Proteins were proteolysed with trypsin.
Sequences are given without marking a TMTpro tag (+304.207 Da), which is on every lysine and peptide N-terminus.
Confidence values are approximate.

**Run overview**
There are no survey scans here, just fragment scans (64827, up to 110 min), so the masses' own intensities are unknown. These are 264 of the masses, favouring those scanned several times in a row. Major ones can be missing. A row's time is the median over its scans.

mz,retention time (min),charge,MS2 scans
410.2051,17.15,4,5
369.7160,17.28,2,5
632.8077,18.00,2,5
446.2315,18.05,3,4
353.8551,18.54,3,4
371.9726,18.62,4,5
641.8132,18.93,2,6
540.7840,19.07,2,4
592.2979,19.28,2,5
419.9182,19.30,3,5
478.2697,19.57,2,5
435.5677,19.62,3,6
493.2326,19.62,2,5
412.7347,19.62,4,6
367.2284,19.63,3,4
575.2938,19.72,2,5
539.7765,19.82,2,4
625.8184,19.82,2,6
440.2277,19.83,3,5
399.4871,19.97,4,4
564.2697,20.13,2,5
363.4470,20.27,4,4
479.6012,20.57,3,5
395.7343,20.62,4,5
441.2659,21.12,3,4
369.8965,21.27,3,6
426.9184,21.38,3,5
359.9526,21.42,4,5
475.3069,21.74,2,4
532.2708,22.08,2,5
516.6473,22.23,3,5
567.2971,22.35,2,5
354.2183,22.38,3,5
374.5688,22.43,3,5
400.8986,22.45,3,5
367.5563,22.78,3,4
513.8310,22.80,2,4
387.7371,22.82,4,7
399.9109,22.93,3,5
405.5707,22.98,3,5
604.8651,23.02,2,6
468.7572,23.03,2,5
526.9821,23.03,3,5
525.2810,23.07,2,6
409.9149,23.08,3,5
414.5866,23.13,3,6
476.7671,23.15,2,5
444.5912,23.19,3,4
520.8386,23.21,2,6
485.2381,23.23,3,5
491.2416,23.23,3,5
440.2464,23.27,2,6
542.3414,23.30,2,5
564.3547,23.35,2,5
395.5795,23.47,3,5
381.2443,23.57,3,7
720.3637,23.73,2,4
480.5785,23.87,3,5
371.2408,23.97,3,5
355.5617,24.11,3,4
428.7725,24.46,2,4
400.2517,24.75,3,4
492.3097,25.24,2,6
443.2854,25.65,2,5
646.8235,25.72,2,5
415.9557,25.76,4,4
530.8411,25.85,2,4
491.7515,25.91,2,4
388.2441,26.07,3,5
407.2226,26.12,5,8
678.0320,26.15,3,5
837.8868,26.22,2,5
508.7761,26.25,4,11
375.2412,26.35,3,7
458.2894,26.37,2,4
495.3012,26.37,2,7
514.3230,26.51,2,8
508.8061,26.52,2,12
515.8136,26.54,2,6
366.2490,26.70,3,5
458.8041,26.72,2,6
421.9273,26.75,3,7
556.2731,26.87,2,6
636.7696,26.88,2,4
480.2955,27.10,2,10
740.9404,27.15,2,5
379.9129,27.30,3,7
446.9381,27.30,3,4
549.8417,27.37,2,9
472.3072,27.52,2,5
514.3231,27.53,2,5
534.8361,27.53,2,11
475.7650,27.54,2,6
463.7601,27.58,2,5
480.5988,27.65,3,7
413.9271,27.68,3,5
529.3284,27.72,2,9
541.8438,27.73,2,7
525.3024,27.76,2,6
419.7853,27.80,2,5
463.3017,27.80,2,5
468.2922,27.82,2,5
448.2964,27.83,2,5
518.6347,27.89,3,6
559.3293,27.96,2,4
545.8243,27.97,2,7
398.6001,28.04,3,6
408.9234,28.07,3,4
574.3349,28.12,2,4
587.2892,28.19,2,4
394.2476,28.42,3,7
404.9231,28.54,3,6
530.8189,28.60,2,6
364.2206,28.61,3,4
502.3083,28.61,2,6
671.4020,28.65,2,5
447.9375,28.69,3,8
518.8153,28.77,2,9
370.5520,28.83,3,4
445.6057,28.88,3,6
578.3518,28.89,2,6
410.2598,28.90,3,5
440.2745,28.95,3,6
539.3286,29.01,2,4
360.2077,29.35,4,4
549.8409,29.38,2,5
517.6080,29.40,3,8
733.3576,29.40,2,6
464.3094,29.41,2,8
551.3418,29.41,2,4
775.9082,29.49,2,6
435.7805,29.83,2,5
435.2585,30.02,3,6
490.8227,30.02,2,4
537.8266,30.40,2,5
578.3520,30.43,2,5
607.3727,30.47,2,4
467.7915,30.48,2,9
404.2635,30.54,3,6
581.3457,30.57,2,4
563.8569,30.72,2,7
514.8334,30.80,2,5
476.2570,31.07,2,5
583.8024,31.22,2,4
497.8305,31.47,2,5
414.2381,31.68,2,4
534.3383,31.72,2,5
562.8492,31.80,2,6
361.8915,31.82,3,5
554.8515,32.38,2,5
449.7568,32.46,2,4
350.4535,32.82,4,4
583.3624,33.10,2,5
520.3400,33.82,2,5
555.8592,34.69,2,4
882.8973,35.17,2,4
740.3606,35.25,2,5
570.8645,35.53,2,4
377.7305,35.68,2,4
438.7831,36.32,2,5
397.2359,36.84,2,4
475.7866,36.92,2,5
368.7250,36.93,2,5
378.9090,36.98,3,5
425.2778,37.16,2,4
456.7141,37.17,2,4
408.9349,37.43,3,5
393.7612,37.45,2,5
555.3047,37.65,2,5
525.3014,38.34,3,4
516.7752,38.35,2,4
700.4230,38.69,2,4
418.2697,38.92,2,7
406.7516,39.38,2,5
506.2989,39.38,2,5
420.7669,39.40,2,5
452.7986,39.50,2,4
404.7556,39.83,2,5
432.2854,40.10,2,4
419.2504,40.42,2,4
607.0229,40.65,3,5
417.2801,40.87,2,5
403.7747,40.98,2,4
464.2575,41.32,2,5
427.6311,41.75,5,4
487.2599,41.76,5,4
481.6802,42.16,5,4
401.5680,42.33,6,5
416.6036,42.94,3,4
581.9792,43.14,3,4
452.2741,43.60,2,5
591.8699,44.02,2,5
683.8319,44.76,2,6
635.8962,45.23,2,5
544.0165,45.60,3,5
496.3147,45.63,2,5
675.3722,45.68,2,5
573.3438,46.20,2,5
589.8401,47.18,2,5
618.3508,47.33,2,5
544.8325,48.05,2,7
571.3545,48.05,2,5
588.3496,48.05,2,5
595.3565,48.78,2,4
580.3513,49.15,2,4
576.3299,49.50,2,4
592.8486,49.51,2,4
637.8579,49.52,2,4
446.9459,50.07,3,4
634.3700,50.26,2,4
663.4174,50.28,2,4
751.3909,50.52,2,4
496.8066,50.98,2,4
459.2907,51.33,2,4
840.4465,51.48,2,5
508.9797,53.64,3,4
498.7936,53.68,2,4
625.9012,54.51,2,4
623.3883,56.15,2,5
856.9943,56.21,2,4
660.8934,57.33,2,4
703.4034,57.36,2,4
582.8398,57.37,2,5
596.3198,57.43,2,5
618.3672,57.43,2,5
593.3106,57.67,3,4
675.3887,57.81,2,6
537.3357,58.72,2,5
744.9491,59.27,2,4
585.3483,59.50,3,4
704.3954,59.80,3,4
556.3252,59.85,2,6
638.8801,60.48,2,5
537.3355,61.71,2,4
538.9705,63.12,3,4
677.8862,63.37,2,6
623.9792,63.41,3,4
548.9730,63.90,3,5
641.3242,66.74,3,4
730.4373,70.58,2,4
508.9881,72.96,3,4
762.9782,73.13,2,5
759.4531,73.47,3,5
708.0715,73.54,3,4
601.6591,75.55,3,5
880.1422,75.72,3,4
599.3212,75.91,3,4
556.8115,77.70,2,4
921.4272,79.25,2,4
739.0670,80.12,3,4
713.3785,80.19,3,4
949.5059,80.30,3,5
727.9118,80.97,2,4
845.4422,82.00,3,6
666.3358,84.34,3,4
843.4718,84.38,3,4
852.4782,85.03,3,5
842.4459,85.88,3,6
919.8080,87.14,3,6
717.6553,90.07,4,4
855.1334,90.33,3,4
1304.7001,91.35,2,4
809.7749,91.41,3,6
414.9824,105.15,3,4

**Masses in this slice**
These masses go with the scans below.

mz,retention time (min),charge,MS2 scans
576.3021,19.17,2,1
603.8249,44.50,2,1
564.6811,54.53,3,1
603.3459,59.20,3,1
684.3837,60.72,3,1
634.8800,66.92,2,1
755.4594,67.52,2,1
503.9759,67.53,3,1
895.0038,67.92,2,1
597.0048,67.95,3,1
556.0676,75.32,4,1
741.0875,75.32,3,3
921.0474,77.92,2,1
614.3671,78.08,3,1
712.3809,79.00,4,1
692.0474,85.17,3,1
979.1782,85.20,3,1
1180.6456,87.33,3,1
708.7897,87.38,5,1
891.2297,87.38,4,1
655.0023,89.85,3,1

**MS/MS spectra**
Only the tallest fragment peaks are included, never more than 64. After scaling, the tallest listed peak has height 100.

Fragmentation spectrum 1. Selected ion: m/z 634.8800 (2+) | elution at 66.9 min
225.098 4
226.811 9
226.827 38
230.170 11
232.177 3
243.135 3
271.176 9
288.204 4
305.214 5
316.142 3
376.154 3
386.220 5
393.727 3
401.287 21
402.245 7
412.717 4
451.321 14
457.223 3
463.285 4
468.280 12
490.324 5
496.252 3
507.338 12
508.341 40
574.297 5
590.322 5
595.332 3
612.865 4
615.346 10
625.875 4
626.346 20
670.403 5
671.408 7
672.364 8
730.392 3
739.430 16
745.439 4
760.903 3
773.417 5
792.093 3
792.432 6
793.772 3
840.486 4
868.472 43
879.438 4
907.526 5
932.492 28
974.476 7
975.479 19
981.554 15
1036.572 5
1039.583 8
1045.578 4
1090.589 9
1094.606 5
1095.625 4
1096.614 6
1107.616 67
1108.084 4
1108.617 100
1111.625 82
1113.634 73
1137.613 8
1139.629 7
Leading candidate: GTYIEIIR
Certainty: 0.99
Also possible: none
Interpreted peaks: 271.18: y2-NH3; 288.20: y2; 305.21: whole tag; 401.29: y3; 463.29: b2; 625.88: precursor-H2O++; 626.35: b3; 739.43: b4; 868.47: b5; 907.53: y7; 981.55: b6

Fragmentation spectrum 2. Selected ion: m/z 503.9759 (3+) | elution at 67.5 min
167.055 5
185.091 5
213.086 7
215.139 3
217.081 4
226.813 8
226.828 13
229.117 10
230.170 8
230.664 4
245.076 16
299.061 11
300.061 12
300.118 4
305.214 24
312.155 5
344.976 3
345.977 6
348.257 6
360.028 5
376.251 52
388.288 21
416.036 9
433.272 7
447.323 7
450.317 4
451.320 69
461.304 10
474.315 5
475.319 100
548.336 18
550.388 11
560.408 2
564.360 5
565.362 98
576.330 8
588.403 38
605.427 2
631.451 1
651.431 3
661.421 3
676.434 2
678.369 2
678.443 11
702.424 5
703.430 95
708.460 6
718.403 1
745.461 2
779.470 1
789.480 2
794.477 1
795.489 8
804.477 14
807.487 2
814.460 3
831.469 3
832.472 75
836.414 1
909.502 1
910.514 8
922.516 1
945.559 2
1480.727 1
Leading candidate: AVLDELNK
Certainty: 0.99
Also possible: none
Interpreted peaks: 217.08: int(DE-CO); 229.12: int(LD); 245.08: int(DE); 305.21: whole tag; 348.26: a1; 376.25: b1; 447.32: a2; 451.32: y1; 475.32: b2; 548.34: y2-NH3; 560.41: a3; 565.36: y2; 588.40: b3; 661.42: y3-NH3; 678.44: y3; 703.43: b4; 789.48: y4-H2O; 804.48: a5; 807.49: y4; 814.46: b5-H2O; 832.47: b5; 922.52: y5; 945.56: b6

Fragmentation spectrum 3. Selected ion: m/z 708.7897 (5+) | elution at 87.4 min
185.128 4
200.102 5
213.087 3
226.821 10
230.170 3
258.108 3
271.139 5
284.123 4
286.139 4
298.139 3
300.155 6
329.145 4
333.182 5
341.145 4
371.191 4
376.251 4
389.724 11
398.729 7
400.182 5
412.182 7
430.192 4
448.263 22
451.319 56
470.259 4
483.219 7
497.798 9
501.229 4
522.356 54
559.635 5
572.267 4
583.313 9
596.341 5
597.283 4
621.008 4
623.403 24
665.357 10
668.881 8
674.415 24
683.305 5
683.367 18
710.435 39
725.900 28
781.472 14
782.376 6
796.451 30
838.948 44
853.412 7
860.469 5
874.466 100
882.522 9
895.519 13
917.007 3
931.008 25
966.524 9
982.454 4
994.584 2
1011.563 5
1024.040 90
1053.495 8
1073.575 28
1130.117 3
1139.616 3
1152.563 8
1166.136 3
Leading candidate: AGYSLVVADRNPEAIADVIAAGAETASTAK
Certainty: 0.99
Also possible: none
Interpreted peaks: 185.13: int(AI); 200.10: int(AAG); 258.11: int(GAE); 271.14: int(AAGA); 286.14: int(VAD); 298.14: int(PEA); 300.16: int(IAD); 329.15: int(AGAE); 341.15: int(NPE); 371.19: int(AIAD); 376.25: b1; 412.18: int(NPEA); 451.32: y1; 522.36: y2; 596.34: b3; 597.28: int(PEAIAD); 623.40: y3; 665.36: b4-H2O; 668.88: b10++; 683.37: b4; 710.44: y4; 725.90: b11++; 781.47: y5; 796.45: b5; 838.95: b13++; 874.47: b14++; 882.52: y6; 895.52: b6; 931.01: b15++; 966.52: b16++; 994.58: b7; 1011.56: y7; 1024.04: b17++; 1073.58: b18++; 1130.12: b19++; 1139.62: y9

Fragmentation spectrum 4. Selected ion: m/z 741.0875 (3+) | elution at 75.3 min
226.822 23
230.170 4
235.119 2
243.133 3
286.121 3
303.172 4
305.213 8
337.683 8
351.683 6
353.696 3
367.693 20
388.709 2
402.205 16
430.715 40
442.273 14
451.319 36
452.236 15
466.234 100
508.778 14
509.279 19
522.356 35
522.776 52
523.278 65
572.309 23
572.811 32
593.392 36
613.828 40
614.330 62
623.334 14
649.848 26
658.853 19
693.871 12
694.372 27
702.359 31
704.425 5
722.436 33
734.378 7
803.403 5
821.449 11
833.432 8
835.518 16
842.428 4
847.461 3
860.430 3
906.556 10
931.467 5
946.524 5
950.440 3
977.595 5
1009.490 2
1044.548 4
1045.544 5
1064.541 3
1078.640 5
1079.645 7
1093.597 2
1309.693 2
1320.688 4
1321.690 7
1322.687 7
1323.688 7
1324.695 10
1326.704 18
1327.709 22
Leading candidate: TMHEGALVTAAIEAAK
Certainty: 0.99
Also possible: none
Interpreted peaks: 243.13: int(IE); 305.21: whole tag; 337.68: b3++; 402.21: b4++; 430.72: b5++; 451.32: y1; 466.23: b6++; 522.36: y2; 522.78: b7++; 523.28: b7++ isotope; 572.31: b8++; 593.39: y3; 613.83: b9-H2O++; 693.87: b11++; 704.43: y4-H2O; 722.44: y4; 803.40: b4; 835.52: y5; 860.43: b5; 906.56: y6; 931.47: b6; 977.60: y7; 1044.55: b7; 1045.54: b7 isotope; 1078.64: y8

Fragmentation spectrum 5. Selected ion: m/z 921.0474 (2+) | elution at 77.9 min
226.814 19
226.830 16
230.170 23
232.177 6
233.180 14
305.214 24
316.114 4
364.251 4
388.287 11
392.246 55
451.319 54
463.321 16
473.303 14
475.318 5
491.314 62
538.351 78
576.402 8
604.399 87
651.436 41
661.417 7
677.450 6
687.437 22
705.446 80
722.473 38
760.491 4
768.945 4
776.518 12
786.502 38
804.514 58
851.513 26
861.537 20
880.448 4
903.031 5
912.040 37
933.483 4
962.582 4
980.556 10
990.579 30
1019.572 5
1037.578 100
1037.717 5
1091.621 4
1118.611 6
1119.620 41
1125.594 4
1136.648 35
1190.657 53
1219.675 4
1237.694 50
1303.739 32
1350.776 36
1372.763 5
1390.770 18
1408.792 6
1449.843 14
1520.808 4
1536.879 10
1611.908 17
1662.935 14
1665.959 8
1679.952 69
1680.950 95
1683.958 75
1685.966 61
Leading candidate: SVLTVGEEALSK
Certainty: 0.99
Also possible: none
Interpreted peaks: 305.21: whole tag; 316.11: int(GEE); 364.25: a1; 392.25: b1; 451.32: y1; 463.32: a2; 473.30: b2-H2O; 491.31: b2; 538.35: y2; 576.40: a3; 604.40: b3; 651.44: y3; 677.45: a4; 687.44: b4-H2O; 705.45: b4; 722.47: y4; 776.52: a5; 786.50: b5-H2O; 804.51: b5; 851.51: y5; 861.54: b6; 912.04: precursor-H2O++; 962.58: a7; 980.56: y6; 990.58: b7; 1019.57: y7-H2O; 1037.58: y7; 1091.62: a8; 1119.62: b8; 1136.65: y8; 1190.66: b9; 1219.68: y9-H2O; 1237.69: y9; 1303.74: b10; 1350.78: y10; 1372.76: b11-H2O; 1390.77: b11; 1449.84: y11

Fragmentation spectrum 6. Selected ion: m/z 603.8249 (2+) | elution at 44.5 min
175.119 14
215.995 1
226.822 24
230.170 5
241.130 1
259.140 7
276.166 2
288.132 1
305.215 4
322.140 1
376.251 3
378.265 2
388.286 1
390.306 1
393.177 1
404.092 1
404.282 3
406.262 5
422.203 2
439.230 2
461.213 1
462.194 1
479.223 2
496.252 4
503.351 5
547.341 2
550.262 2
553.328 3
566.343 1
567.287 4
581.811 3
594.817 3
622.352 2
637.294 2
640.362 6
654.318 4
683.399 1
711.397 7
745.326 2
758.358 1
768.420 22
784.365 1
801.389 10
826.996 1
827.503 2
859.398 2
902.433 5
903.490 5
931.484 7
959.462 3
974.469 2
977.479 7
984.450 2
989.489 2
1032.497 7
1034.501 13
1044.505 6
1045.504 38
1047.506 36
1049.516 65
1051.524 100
Leading candidate: TFSAGYTR
Certainty: 0.99
Also possible: none
Interpreted peaks: 175.12: y1; 259.14: y2-NH3; 276.17: y2; 305.22: whole tag; 322.14: int(GYT); 378.27: a1; 393.18: int(AGYT); 406.26: b1; 422.20: y3-NH3; 439.23: y3; 479.22: y4-NH3; 496.25: y4; 550.26: y5-NH3; 553.33: b2; 567.29: y5; 594.82: precursor-H2O++; 622.35: b3-H2O; 637.29: y6-NH3; 640.36: b3; 654.32: y6; 683.40: a4; 711.40: b4; 768.42: b5; 784.37: y7-NH3; 801.39: y7; 903.49: a6; 931.48: b6

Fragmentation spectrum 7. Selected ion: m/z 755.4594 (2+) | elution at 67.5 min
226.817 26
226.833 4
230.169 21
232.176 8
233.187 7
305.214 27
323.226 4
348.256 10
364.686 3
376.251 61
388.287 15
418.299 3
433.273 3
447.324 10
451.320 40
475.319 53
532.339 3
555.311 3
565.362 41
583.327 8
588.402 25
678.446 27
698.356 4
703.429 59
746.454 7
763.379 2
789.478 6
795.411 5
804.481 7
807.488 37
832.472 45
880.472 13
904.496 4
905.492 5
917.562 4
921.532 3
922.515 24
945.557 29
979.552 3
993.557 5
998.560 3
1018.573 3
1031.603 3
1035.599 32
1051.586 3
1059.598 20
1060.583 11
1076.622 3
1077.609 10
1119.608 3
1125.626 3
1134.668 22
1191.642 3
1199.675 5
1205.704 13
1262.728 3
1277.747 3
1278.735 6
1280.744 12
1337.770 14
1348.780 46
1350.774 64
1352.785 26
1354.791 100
Same neutral mass as scan 2, in a different charge state and at about the same time. Recurring here: that scan's b4, b5, b6, y1, y2, y3, y4 and y5.
Leading candidate: AVLDELNK
Certainty: 0.99
Also possible: none
Interpreted peaks: 305.21: whole tag; 348.26: a1; 376.25: b1; 447.32: a2; 451.32: y1; 475.32: b2; 565.36: y2; 588.40: b3; 678.45: y3; 703.43: b4; 746.45: precursor-H2O++; 789.48: y4-H2O; 804.48: a5; 807.49: y4; 832.47: b5; 905.49: y5-NH3; 917.56: a6; 922.52: y5; 945.56: b6; 1018.57: y6-NH3; 1031.60: a7; 1035.60: y6; 1059.60: b7; 1134.67: y7

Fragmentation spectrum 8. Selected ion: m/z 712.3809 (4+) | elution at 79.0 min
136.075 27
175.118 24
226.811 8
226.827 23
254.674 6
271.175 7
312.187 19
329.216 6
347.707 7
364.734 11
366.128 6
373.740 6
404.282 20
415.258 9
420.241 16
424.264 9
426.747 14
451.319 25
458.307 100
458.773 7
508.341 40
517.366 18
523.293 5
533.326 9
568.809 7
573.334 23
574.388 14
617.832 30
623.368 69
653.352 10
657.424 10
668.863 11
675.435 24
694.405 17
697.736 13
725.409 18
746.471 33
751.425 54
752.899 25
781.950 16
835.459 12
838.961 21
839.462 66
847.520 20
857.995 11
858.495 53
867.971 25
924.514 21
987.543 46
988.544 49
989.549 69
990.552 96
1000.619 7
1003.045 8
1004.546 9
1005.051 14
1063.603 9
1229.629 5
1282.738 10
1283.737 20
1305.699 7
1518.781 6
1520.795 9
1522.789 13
Leading candidate: unassigned

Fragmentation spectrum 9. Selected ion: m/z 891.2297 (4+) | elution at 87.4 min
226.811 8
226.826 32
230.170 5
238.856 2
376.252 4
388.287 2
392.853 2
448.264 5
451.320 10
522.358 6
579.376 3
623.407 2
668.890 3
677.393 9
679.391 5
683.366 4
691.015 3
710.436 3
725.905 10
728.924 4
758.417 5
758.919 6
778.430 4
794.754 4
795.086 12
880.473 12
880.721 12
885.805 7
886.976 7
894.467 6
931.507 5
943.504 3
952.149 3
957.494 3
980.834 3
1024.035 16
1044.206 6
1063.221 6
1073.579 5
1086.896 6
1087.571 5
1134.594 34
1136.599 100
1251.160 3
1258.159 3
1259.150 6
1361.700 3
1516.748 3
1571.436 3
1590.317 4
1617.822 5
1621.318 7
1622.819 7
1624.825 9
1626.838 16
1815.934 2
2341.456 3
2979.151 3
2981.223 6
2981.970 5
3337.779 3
Leading candidate: AGYSLVVADRNPEAIADVIAAGAETASTAK + a sodium ion in place of a proton (+21.982 Da) (site open)
Certainty: 0.40
Also possible: something unlisted (0.60)
Interpreted peaks: 376.25: b1; 451.32: y1; 522.36: y2; 623.41: y3; 668.89: b10++; 683.37: b4; 710.44: y4; 725.91: b11++; 758.42: y13++; 758.92: y13++ isotope; 778.43: b5-H2O; 794.75: y21+++; 886.98: precursor-NH3++++; 943.50: y17++; 1024.04: b17++; 1073.58: b18++; 1087.57: y8-NH3

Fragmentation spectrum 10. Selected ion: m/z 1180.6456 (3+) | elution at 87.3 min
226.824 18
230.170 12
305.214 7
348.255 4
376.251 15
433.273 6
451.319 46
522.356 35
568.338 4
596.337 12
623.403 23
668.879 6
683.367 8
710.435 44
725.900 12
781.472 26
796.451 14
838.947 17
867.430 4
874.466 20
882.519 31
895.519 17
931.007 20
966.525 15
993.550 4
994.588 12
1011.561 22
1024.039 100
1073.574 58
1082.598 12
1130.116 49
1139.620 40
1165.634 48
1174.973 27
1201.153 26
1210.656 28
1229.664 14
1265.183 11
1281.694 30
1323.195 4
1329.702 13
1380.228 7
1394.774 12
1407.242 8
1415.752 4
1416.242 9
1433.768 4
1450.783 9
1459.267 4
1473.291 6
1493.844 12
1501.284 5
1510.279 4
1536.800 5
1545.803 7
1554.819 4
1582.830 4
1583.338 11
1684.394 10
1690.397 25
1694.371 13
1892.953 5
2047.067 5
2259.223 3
Same neutral mass as scan 3, in a different charge state and at about the same time. The peaks in common include that scan's y1, y2, y3, y4, y5, y6, y7 and y9.
Leading candidate: AGYSLVVADRNPEAIADVIAAGAETASTAK
Certainty: 0.99
Also possible: none
Interpreted peaks: 305.21: whole tag; 348.26: a1; 376.25: b1; 433.27: b2; 451.32: y1; 522.36: y2; 568.34: a3; 596.34: b3; 623.40: y3; 668.88: b10++; 683.37: b4; 710.44: y4; 725.90: b11++; 781.47: y5; 796.45: b5; 838.95: b13++; 874.47: b14++; 882.52: y6; 895.52: b6; 931.01: b15++; 966.53: b16++; 993.55: y7-H2O; 994.59: b7; 1011.56: y7; 1024.04: b17++; 1073.57: b18++; 1082.60: y8; 1130.12: b19++; 1139.62: y9; 1165.63: b20++; 1174.97: precursor-NH3+++; 1201.15: b21++; 1210.66: y10; 1229.66: b22++; 1265.18: b23++; 1281.69: y11; 1323.20: y24++; 1329.70: b24++; 1380.23: b25++; 1394.77: y12; 1407.24: b26-NH3++; 1415.75: b26++; 1416.24: b26++ isotope; 1433.77: b11-NH3; 1450.78: b11; 1459.27: b27++; 1493.84: y13; 1501.28: b28-NH3++; 1536.80: b29-NH3++; 1545.80: y28-NH3++; 1582.83: y29++; 1583.34: y29++ isotope; 2047.07: b17; 2259.22: b19

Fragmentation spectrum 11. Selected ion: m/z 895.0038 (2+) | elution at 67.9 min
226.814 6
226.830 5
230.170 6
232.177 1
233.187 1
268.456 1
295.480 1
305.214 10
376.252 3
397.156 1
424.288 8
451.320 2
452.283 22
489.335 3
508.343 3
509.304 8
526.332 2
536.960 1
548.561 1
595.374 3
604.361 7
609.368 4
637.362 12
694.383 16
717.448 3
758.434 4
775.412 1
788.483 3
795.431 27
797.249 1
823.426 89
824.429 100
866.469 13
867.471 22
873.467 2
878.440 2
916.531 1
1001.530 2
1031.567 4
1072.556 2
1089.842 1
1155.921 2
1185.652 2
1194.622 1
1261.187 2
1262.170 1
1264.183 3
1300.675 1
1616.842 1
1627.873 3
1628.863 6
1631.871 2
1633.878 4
Leading candidate: ALDLAQDYSGK
Certainty: 0.90
Also possible: none
Interpreted peaks: 305.21: whole tag; 376.25: b1; 451.32: y1; 489.34: b2; 508.34: y2; 595.37: y3; 604.36: b3; 717.45: b4; 758.43: y4; 788.48: b5; 873.47: y5; 916.53: b6; 1001.53: y6; 1031.57: b7; 1072.56: y7; 1185.65: y8; 1194.62: b8; 1300.68: y9

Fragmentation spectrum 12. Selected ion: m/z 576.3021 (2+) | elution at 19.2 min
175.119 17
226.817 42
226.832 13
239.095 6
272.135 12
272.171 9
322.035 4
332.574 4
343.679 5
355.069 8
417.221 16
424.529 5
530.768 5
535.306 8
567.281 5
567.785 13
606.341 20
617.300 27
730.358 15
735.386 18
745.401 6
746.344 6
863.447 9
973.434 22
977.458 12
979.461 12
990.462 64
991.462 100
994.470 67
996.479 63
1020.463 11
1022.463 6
Leading candidate: TEAEQNR
Certainty: 0.99
Also possible: none
Interpreted peaks: 175.12: y1; 272.14: y2-NH3; 417.22: y3; 535.31: b2; 567.79: precursor-NH3++; 606.34: b3; 617.30: y5; 735.39: b4; 746.34: y6; 863.45: b5

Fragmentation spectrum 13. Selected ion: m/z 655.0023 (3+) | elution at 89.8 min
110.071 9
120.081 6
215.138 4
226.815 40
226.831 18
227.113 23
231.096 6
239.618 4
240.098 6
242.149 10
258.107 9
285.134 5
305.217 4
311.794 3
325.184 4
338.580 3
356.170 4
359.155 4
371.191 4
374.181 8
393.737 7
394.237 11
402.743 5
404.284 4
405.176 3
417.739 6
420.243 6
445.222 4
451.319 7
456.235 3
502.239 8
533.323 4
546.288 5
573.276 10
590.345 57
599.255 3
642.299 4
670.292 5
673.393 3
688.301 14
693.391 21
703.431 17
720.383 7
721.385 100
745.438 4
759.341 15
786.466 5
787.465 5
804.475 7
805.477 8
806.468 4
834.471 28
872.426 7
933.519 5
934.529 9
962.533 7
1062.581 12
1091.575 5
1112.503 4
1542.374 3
Leading candidate: DLGMLQELADAGAFHA
Certainty: 0.99
Also possible: none
Interpreted peaks: 110.07: immonium H; 120.08: immonium F; 227.11: y2; 240.10: int(QE-H2O); 242.15: int(LQ); 258.11: int(QE); 285.13: int(FH); 356.17: y3-H2O; 371.19: int(LQE); 374.18: y3; 420.24: b1; 445.22: y4; 502.24: y5; 533.32: b2; 573.28: y6; 590.35: b3; 670.29: y7-H2O; 688.30: y7; 693.39: a4; 721.39: b4; 759.34: y8; 834.47: b5; 872.43: y9; 934.53: a6; 962.53: b6; 1091.58: b7; 1112.50: y11-NH3

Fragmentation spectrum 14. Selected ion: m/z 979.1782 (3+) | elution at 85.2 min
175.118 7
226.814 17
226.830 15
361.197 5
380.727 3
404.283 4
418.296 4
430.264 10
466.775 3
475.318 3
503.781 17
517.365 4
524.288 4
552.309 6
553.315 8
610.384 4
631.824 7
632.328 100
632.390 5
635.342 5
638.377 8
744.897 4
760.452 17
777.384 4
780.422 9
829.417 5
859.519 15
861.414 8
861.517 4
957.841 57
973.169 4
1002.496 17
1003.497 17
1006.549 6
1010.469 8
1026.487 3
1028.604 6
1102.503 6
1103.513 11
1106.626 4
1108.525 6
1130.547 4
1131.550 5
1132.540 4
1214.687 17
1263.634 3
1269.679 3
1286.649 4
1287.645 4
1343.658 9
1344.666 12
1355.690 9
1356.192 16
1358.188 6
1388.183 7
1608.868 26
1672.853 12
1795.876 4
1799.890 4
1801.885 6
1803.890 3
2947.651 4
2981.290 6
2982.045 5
Leading candidate: AESALRDTDPM(ox)VDWSGPLVVLTSR
Certainty: 0.90
Also possible: none
Interpreted peaks: 175.12: y1; 466.78: b6++; 524.29: b7++; 632.33: b9++; 861.41: b13++; 957.84: precursor-CH4SO+++; 973.17: precursor-H2O+++; 1002.50: y18++; 1026.49: b16++; 1028.60: y10; 1131.55: b18++; 1214.69: y11; 1263.63: b9; 1343.66: b10-NH3; 1344.67: b10-NH3 isotope; 1608.87: y15-CH4SO; 1672.85: y15
Likely interfering peptide: LGYPITDDLDIYTR (2+, m/z 980.02): 475.32: b2; 552.31: y4; 638.38: b3; 780.42: y6; 1010.47: y8

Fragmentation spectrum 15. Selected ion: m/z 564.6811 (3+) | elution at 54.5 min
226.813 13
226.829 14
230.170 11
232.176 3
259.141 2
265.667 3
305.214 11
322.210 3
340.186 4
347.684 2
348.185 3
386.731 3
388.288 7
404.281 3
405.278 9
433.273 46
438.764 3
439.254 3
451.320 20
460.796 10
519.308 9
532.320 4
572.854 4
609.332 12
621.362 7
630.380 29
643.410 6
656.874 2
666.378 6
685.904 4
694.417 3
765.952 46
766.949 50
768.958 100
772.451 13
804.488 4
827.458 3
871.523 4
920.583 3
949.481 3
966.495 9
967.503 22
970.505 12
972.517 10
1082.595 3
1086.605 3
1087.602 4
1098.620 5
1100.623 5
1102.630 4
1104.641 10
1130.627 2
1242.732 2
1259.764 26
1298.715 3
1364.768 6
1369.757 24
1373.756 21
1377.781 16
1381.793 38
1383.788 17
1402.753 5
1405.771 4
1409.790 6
Leading candidate: QPLEVVRDK
Certainty: 0.99
Also possible: none
Interpreted peaks: 305.21: whole tag; 340.19: int(PLE); 405.28: a1; 433.27: b1; 439.25: int(PLEV); 451.32: y1; 460.80: y5++; 572.85: y7-H2O++; 621.36: b8++; 630.38: y8++; 643.41: b3; 772.45: b4; 804.49: y4-NH3; 871.52: b5; 920.58: y5; 1242.73: y8-NH3; 1259.76: y8

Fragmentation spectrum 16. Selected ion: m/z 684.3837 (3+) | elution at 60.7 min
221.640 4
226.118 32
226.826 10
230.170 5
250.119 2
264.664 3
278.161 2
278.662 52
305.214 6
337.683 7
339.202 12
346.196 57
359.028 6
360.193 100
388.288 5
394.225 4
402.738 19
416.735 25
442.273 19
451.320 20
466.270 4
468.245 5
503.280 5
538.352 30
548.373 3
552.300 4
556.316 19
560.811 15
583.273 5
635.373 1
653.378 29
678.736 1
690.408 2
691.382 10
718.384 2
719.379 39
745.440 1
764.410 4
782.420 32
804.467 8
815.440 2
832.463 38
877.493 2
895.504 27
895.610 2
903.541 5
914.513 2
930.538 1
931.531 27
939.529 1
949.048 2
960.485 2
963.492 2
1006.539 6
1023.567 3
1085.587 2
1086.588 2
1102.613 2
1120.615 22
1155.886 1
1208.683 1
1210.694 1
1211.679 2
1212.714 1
Leading candidate: HNYIVPQLEDSK
Certainty: 0.99
Also possible: none
Interpreted peaks: 221.64: b1++; 226.12: int(PQ); 278.66: b2++; 305.21: whole tag; 339.20: int(PQL); 360.19: b3++; 416.74: b4++; 442.27: b1; 451.32: y1; 466.27: b5++; 468.25: int(PQLE); 503.28: y6-H2O++; 538.35: y2; 552.30: y7-NH3++; 556.32: b2; 560.81: y7++; 583.27: int(PQLED); 635.37: b8++; 653.38: y3; 691.38: a3; 719.38: b3; 764.41: y4-H2O; 782.42: y4; 804.47: a4; 815.44: b4-NH3; 832.46: b4; 877.49: y5-H2O; 895.50: y5; 903.54: a5; 914.51: b5-NH3; 931.53: b5; 1006.54: y6-NH3; 1023.57: y6; 1102.61: y7-H2O; 1120.62: y7

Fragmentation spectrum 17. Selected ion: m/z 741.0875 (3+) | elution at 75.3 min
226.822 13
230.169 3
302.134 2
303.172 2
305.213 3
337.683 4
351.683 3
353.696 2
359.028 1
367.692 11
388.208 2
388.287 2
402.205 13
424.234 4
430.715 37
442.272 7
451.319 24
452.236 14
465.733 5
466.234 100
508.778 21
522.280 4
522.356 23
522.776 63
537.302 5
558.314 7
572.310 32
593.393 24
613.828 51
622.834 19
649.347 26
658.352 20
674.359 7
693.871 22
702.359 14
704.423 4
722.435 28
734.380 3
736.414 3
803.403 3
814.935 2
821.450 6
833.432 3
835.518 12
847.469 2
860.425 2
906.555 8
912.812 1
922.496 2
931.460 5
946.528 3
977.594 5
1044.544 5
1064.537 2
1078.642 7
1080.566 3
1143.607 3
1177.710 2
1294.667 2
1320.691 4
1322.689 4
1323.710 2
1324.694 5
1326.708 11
Same precursor as scan 4 and at about the same time. The peaks in common include scan 4's y1, y2, y3, y4, y5, y6, y7 and y8.
Leading candidate: TMHEGALVTAAIEAAK
Certainty: 0.99
Also possible: none
Interpreted peaks: 305.21: whole tag; 337.68: b3++; 402.21: b4++; 430.72: b5++; 451.32: y1; 466.23: b6++; 522.36: y2; 522.78: b7++; 537.30: b2; 572.31: b8++; 593.39: y3; 613.83: b9-H2O++; 622.83: b9++; 649.35: b10-H2O++; 658.35: b10++; 674.36: b3; 693.87: b11++; 704.42: y4-H2O; 722.44: y4; 803.40: b4; 814.94: b13++; 835.52: y5; 860.43: b5; 906.56: y6; 931.46: b6; 977.59: y7; 1044.54: b7; 1078.64: y8; 1143.61: b8; 1177.71: y9

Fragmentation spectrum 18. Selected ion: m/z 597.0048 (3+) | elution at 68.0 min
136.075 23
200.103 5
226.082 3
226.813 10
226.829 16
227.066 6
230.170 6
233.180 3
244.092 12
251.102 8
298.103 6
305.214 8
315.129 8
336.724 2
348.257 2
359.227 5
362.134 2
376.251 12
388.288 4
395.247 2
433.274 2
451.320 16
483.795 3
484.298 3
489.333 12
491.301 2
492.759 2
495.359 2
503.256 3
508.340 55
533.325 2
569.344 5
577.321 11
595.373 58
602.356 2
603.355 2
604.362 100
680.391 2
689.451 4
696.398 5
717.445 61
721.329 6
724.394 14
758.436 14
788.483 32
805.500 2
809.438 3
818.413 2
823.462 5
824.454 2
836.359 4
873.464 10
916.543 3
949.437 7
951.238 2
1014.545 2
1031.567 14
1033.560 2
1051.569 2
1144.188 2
Same neutral mass as scan 11, at another charge and at about the same time. The peaks in common include scan 11's b5, b6, b7, y1, y2, y3, y4 and y5.
Leading candidate: ALDLAQDYSGK
Certainty: 0.99
Also possible: none
Interpreted peaks: 136.08: immonium Y; 200.10: int(AQ); 244.09: int(QD); 251.10: int(YS); 305.21: whole tag; 315.13: int(AQD); 348.26: a1; 376.25: b1; 451.32: y1; 489.33: b2; 508.34: y2; 595.37: y3; 604.36: b3; 689.45: a4; 717.45: b4; 758.44: y4; 788.48: b5; 873.46: y5; 916.54: b6; 1014.55: b7-NH3; 1031.57: b7

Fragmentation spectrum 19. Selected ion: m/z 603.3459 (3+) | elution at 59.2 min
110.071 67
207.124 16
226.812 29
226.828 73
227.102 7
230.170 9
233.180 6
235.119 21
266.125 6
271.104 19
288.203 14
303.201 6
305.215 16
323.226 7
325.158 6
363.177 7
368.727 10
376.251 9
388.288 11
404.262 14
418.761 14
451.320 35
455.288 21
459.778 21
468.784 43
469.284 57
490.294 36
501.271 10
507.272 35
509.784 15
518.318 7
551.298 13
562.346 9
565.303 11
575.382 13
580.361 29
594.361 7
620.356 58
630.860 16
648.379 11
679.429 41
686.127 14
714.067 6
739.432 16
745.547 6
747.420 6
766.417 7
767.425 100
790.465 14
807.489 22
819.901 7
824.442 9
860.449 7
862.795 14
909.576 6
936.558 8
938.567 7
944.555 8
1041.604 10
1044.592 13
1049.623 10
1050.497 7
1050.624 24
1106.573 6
Leading candidate: SDLFPHQVEK
Certainty: 0.99
Also possible: none
Interpreted peaks: 110.07: immonium H; 305.22: whole tag; 363.18: int(PHQ); 451.32: y1; 501.27: b6++; 507.27: b2; 562.35: y2-H2O; 565.30: b7++; 580.36: y2; 620.36: b3; 679.43: y3; 739.43: a4; 767.43: b4; 790.47: y4-NH3; 807.49: y4; 944.56: y5; 1041.60: y6

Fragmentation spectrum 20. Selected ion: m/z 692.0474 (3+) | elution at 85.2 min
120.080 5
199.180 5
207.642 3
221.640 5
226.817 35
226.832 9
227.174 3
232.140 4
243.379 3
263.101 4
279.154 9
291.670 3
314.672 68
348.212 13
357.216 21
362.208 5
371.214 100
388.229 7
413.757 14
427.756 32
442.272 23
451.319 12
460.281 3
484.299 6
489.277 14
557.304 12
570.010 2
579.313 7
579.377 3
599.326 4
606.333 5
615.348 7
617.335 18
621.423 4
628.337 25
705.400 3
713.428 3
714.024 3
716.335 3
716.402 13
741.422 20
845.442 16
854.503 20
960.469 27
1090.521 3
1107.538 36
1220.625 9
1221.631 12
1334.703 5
Leading candidate: HN(deam)ALLIFDEVQTGVGR
Certainty: 0.99
Also possible: none
Interpreted peaks: 120.08: immonium F; 199.18: int(LL-CO); 221.64: b1++; 227.17: int(LL); 232.14: y2; 263.10: int(FD); 279.15: b2++; 314.67: b3++; 362.21: b4-H2O++; 371.21: b4++; 388.23: y4; 427.76: b5++; 442.27: b1; 484.30: b6++; 489.28: y5; 557.30: b2; 599.33: y6-H2O; 615.35: b8++; 617.34: y6; 628.34: b3; 713.43: a4; 716.40: y7; 741.42: b4; 845.44: y8; 854.50: b5; 960.47: y9; 1090.52: y10-NH3; 1107.54: y10; 1220.63: y11; 1221.63: y11 isotope

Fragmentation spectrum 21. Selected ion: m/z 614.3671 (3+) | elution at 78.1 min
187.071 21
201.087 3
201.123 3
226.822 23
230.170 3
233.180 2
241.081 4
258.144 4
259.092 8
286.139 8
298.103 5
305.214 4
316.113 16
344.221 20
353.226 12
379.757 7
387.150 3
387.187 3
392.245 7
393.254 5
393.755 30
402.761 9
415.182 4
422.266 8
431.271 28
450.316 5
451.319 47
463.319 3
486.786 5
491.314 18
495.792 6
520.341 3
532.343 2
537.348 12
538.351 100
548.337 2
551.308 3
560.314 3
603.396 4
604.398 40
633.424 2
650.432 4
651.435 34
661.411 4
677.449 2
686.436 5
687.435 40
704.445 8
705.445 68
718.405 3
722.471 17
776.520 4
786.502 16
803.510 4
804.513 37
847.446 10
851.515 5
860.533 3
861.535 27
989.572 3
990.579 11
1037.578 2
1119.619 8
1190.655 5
The same neutral mass as scan 5, in a different charge state and at about the same time. Shared peaks include that scan's b8, b9, y1, y2, y3, y4, y5 and y7.
Leading candidate: SVLTVGEEALSK
Certainty: 0.99
Also possible: none
Interpreted peaks: 187.07: int(GE); 201.09: int(EA); 201.12: int(TV); 241.08: int(EE-H2O); 258.14: int(TVG); 259.09: int(EE); 286.14: int(VGE); 298.10: int(GEE-H2O); 305.21: whole tag; 316.11: int(GEE); 353.23: y4-NH3++; 387.15: int(GEEA); 387.19: int(TVGE); 392.25: b1; 415.18: int(VGEE); 451.32: y1; 463.32: a2; 491.31: b2; 520.34: y2-H2O; 538.35: y2; 560.31: y8-NH3++; 604.40: b3; 633.42: y3-H2O; 651.44: y3; 677.45: a4; 687.44: b4-H2O; 705.45: b4; 722.47: y4; 776.52: a5; 786.50: b5-H2O; 804.51: b5; 851.52: y5; 861.54: b6; 990.58: b7; 1037.58: y7; 1119.62: b8; 1190.66: b9

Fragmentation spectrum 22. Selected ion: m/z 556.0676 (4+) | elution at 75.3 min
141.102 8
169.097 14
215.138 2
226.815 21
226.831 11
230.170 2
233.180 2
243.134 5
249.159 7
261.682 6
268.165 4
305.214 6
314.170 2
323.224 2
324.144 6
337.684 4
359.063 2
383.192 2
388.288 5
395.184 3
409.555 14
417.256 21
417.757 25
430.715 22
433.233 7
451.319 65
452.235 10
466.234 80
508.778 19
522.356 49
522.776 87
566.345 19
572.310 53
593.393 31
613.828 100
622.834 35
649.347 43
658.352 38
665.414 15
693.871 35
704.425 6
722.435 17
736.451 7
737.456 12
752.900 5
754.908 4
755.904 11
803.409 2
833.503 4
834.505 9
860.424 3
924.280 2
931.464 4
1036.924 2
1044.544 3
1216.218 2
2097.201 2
The same neutral mass as scan 4, at another charge and at about the same time. Recurring here: scan 4's b7, b7++, b8++, b11++, y1, y2, y3 and y4.
Leading candidate: TMHEGALVTAAIEAAK
Certainty: 0.99
Also possible: none
Interpreted peaks: 215.14: int(IE-CO); 243.13: int(IE); 261.68: y2++; 305.21: whole tag; 314.17: int(AIE); 337.68: b3++; 430.72: b5++; 451.32: y1; 466.23: b6++; 522.36: y2; 522.78: b7++; 572.31: b8++; 593.39: y3; 613.83: b9-H2O++; 622.83: b9++; 649.35: b10-H2O++; 658.35: b10++; 693.87: b11++; 704.43: y4-H2O; 722.44: y4; 803.41: b4; 860.42: b5; 931.46: b6; 1044.54: b7

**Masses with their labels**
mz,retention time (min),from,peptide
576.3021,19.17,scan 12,TEAEQNR
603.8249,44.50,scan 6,TFSAGYTR
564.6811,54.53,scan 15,QPLEVVRDK
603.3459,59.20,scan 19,SDLFPHQVEK
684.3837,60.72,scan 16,HNYIVPQLEDSK
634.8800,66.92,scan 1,GTYIEIIR
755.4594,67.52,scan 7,AVLDELNK
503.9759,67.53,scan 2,AVLDELNK
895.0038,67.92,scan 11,ALDLAQDYSGK
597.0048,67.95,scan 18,ALDLAQDYSGK
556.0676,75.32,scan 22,TMHEGALVTAAIEAAK
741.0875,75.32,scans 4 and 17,TMHEGALVTAAIEAAK
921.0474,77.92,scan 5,SVLTVGEEALSK
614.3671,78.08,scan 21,SVLTVGEEALSK
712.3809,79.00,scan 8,unlabelled
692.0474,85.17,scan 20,HN(deam)ALLIFDEVQTGVGR
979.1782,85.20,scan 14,AESALRDTDPM(ox)VDWSGPLVVLTSR
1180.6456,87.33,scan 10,AGYSLVVADRNPEAIADVIAAGAETASTAK
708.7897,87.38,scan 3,AGYSLVVADRNPEAIADVIAAGAETASTAK
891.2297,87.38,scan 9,"AGYSLVVADRNPEAIADVIAAGAETASTAK and a sodium ion in place of a proton (+21.982 Da), position not fixed by the fragments (only a guess)"
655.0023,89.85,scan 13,DLGMLQELADAGAFHA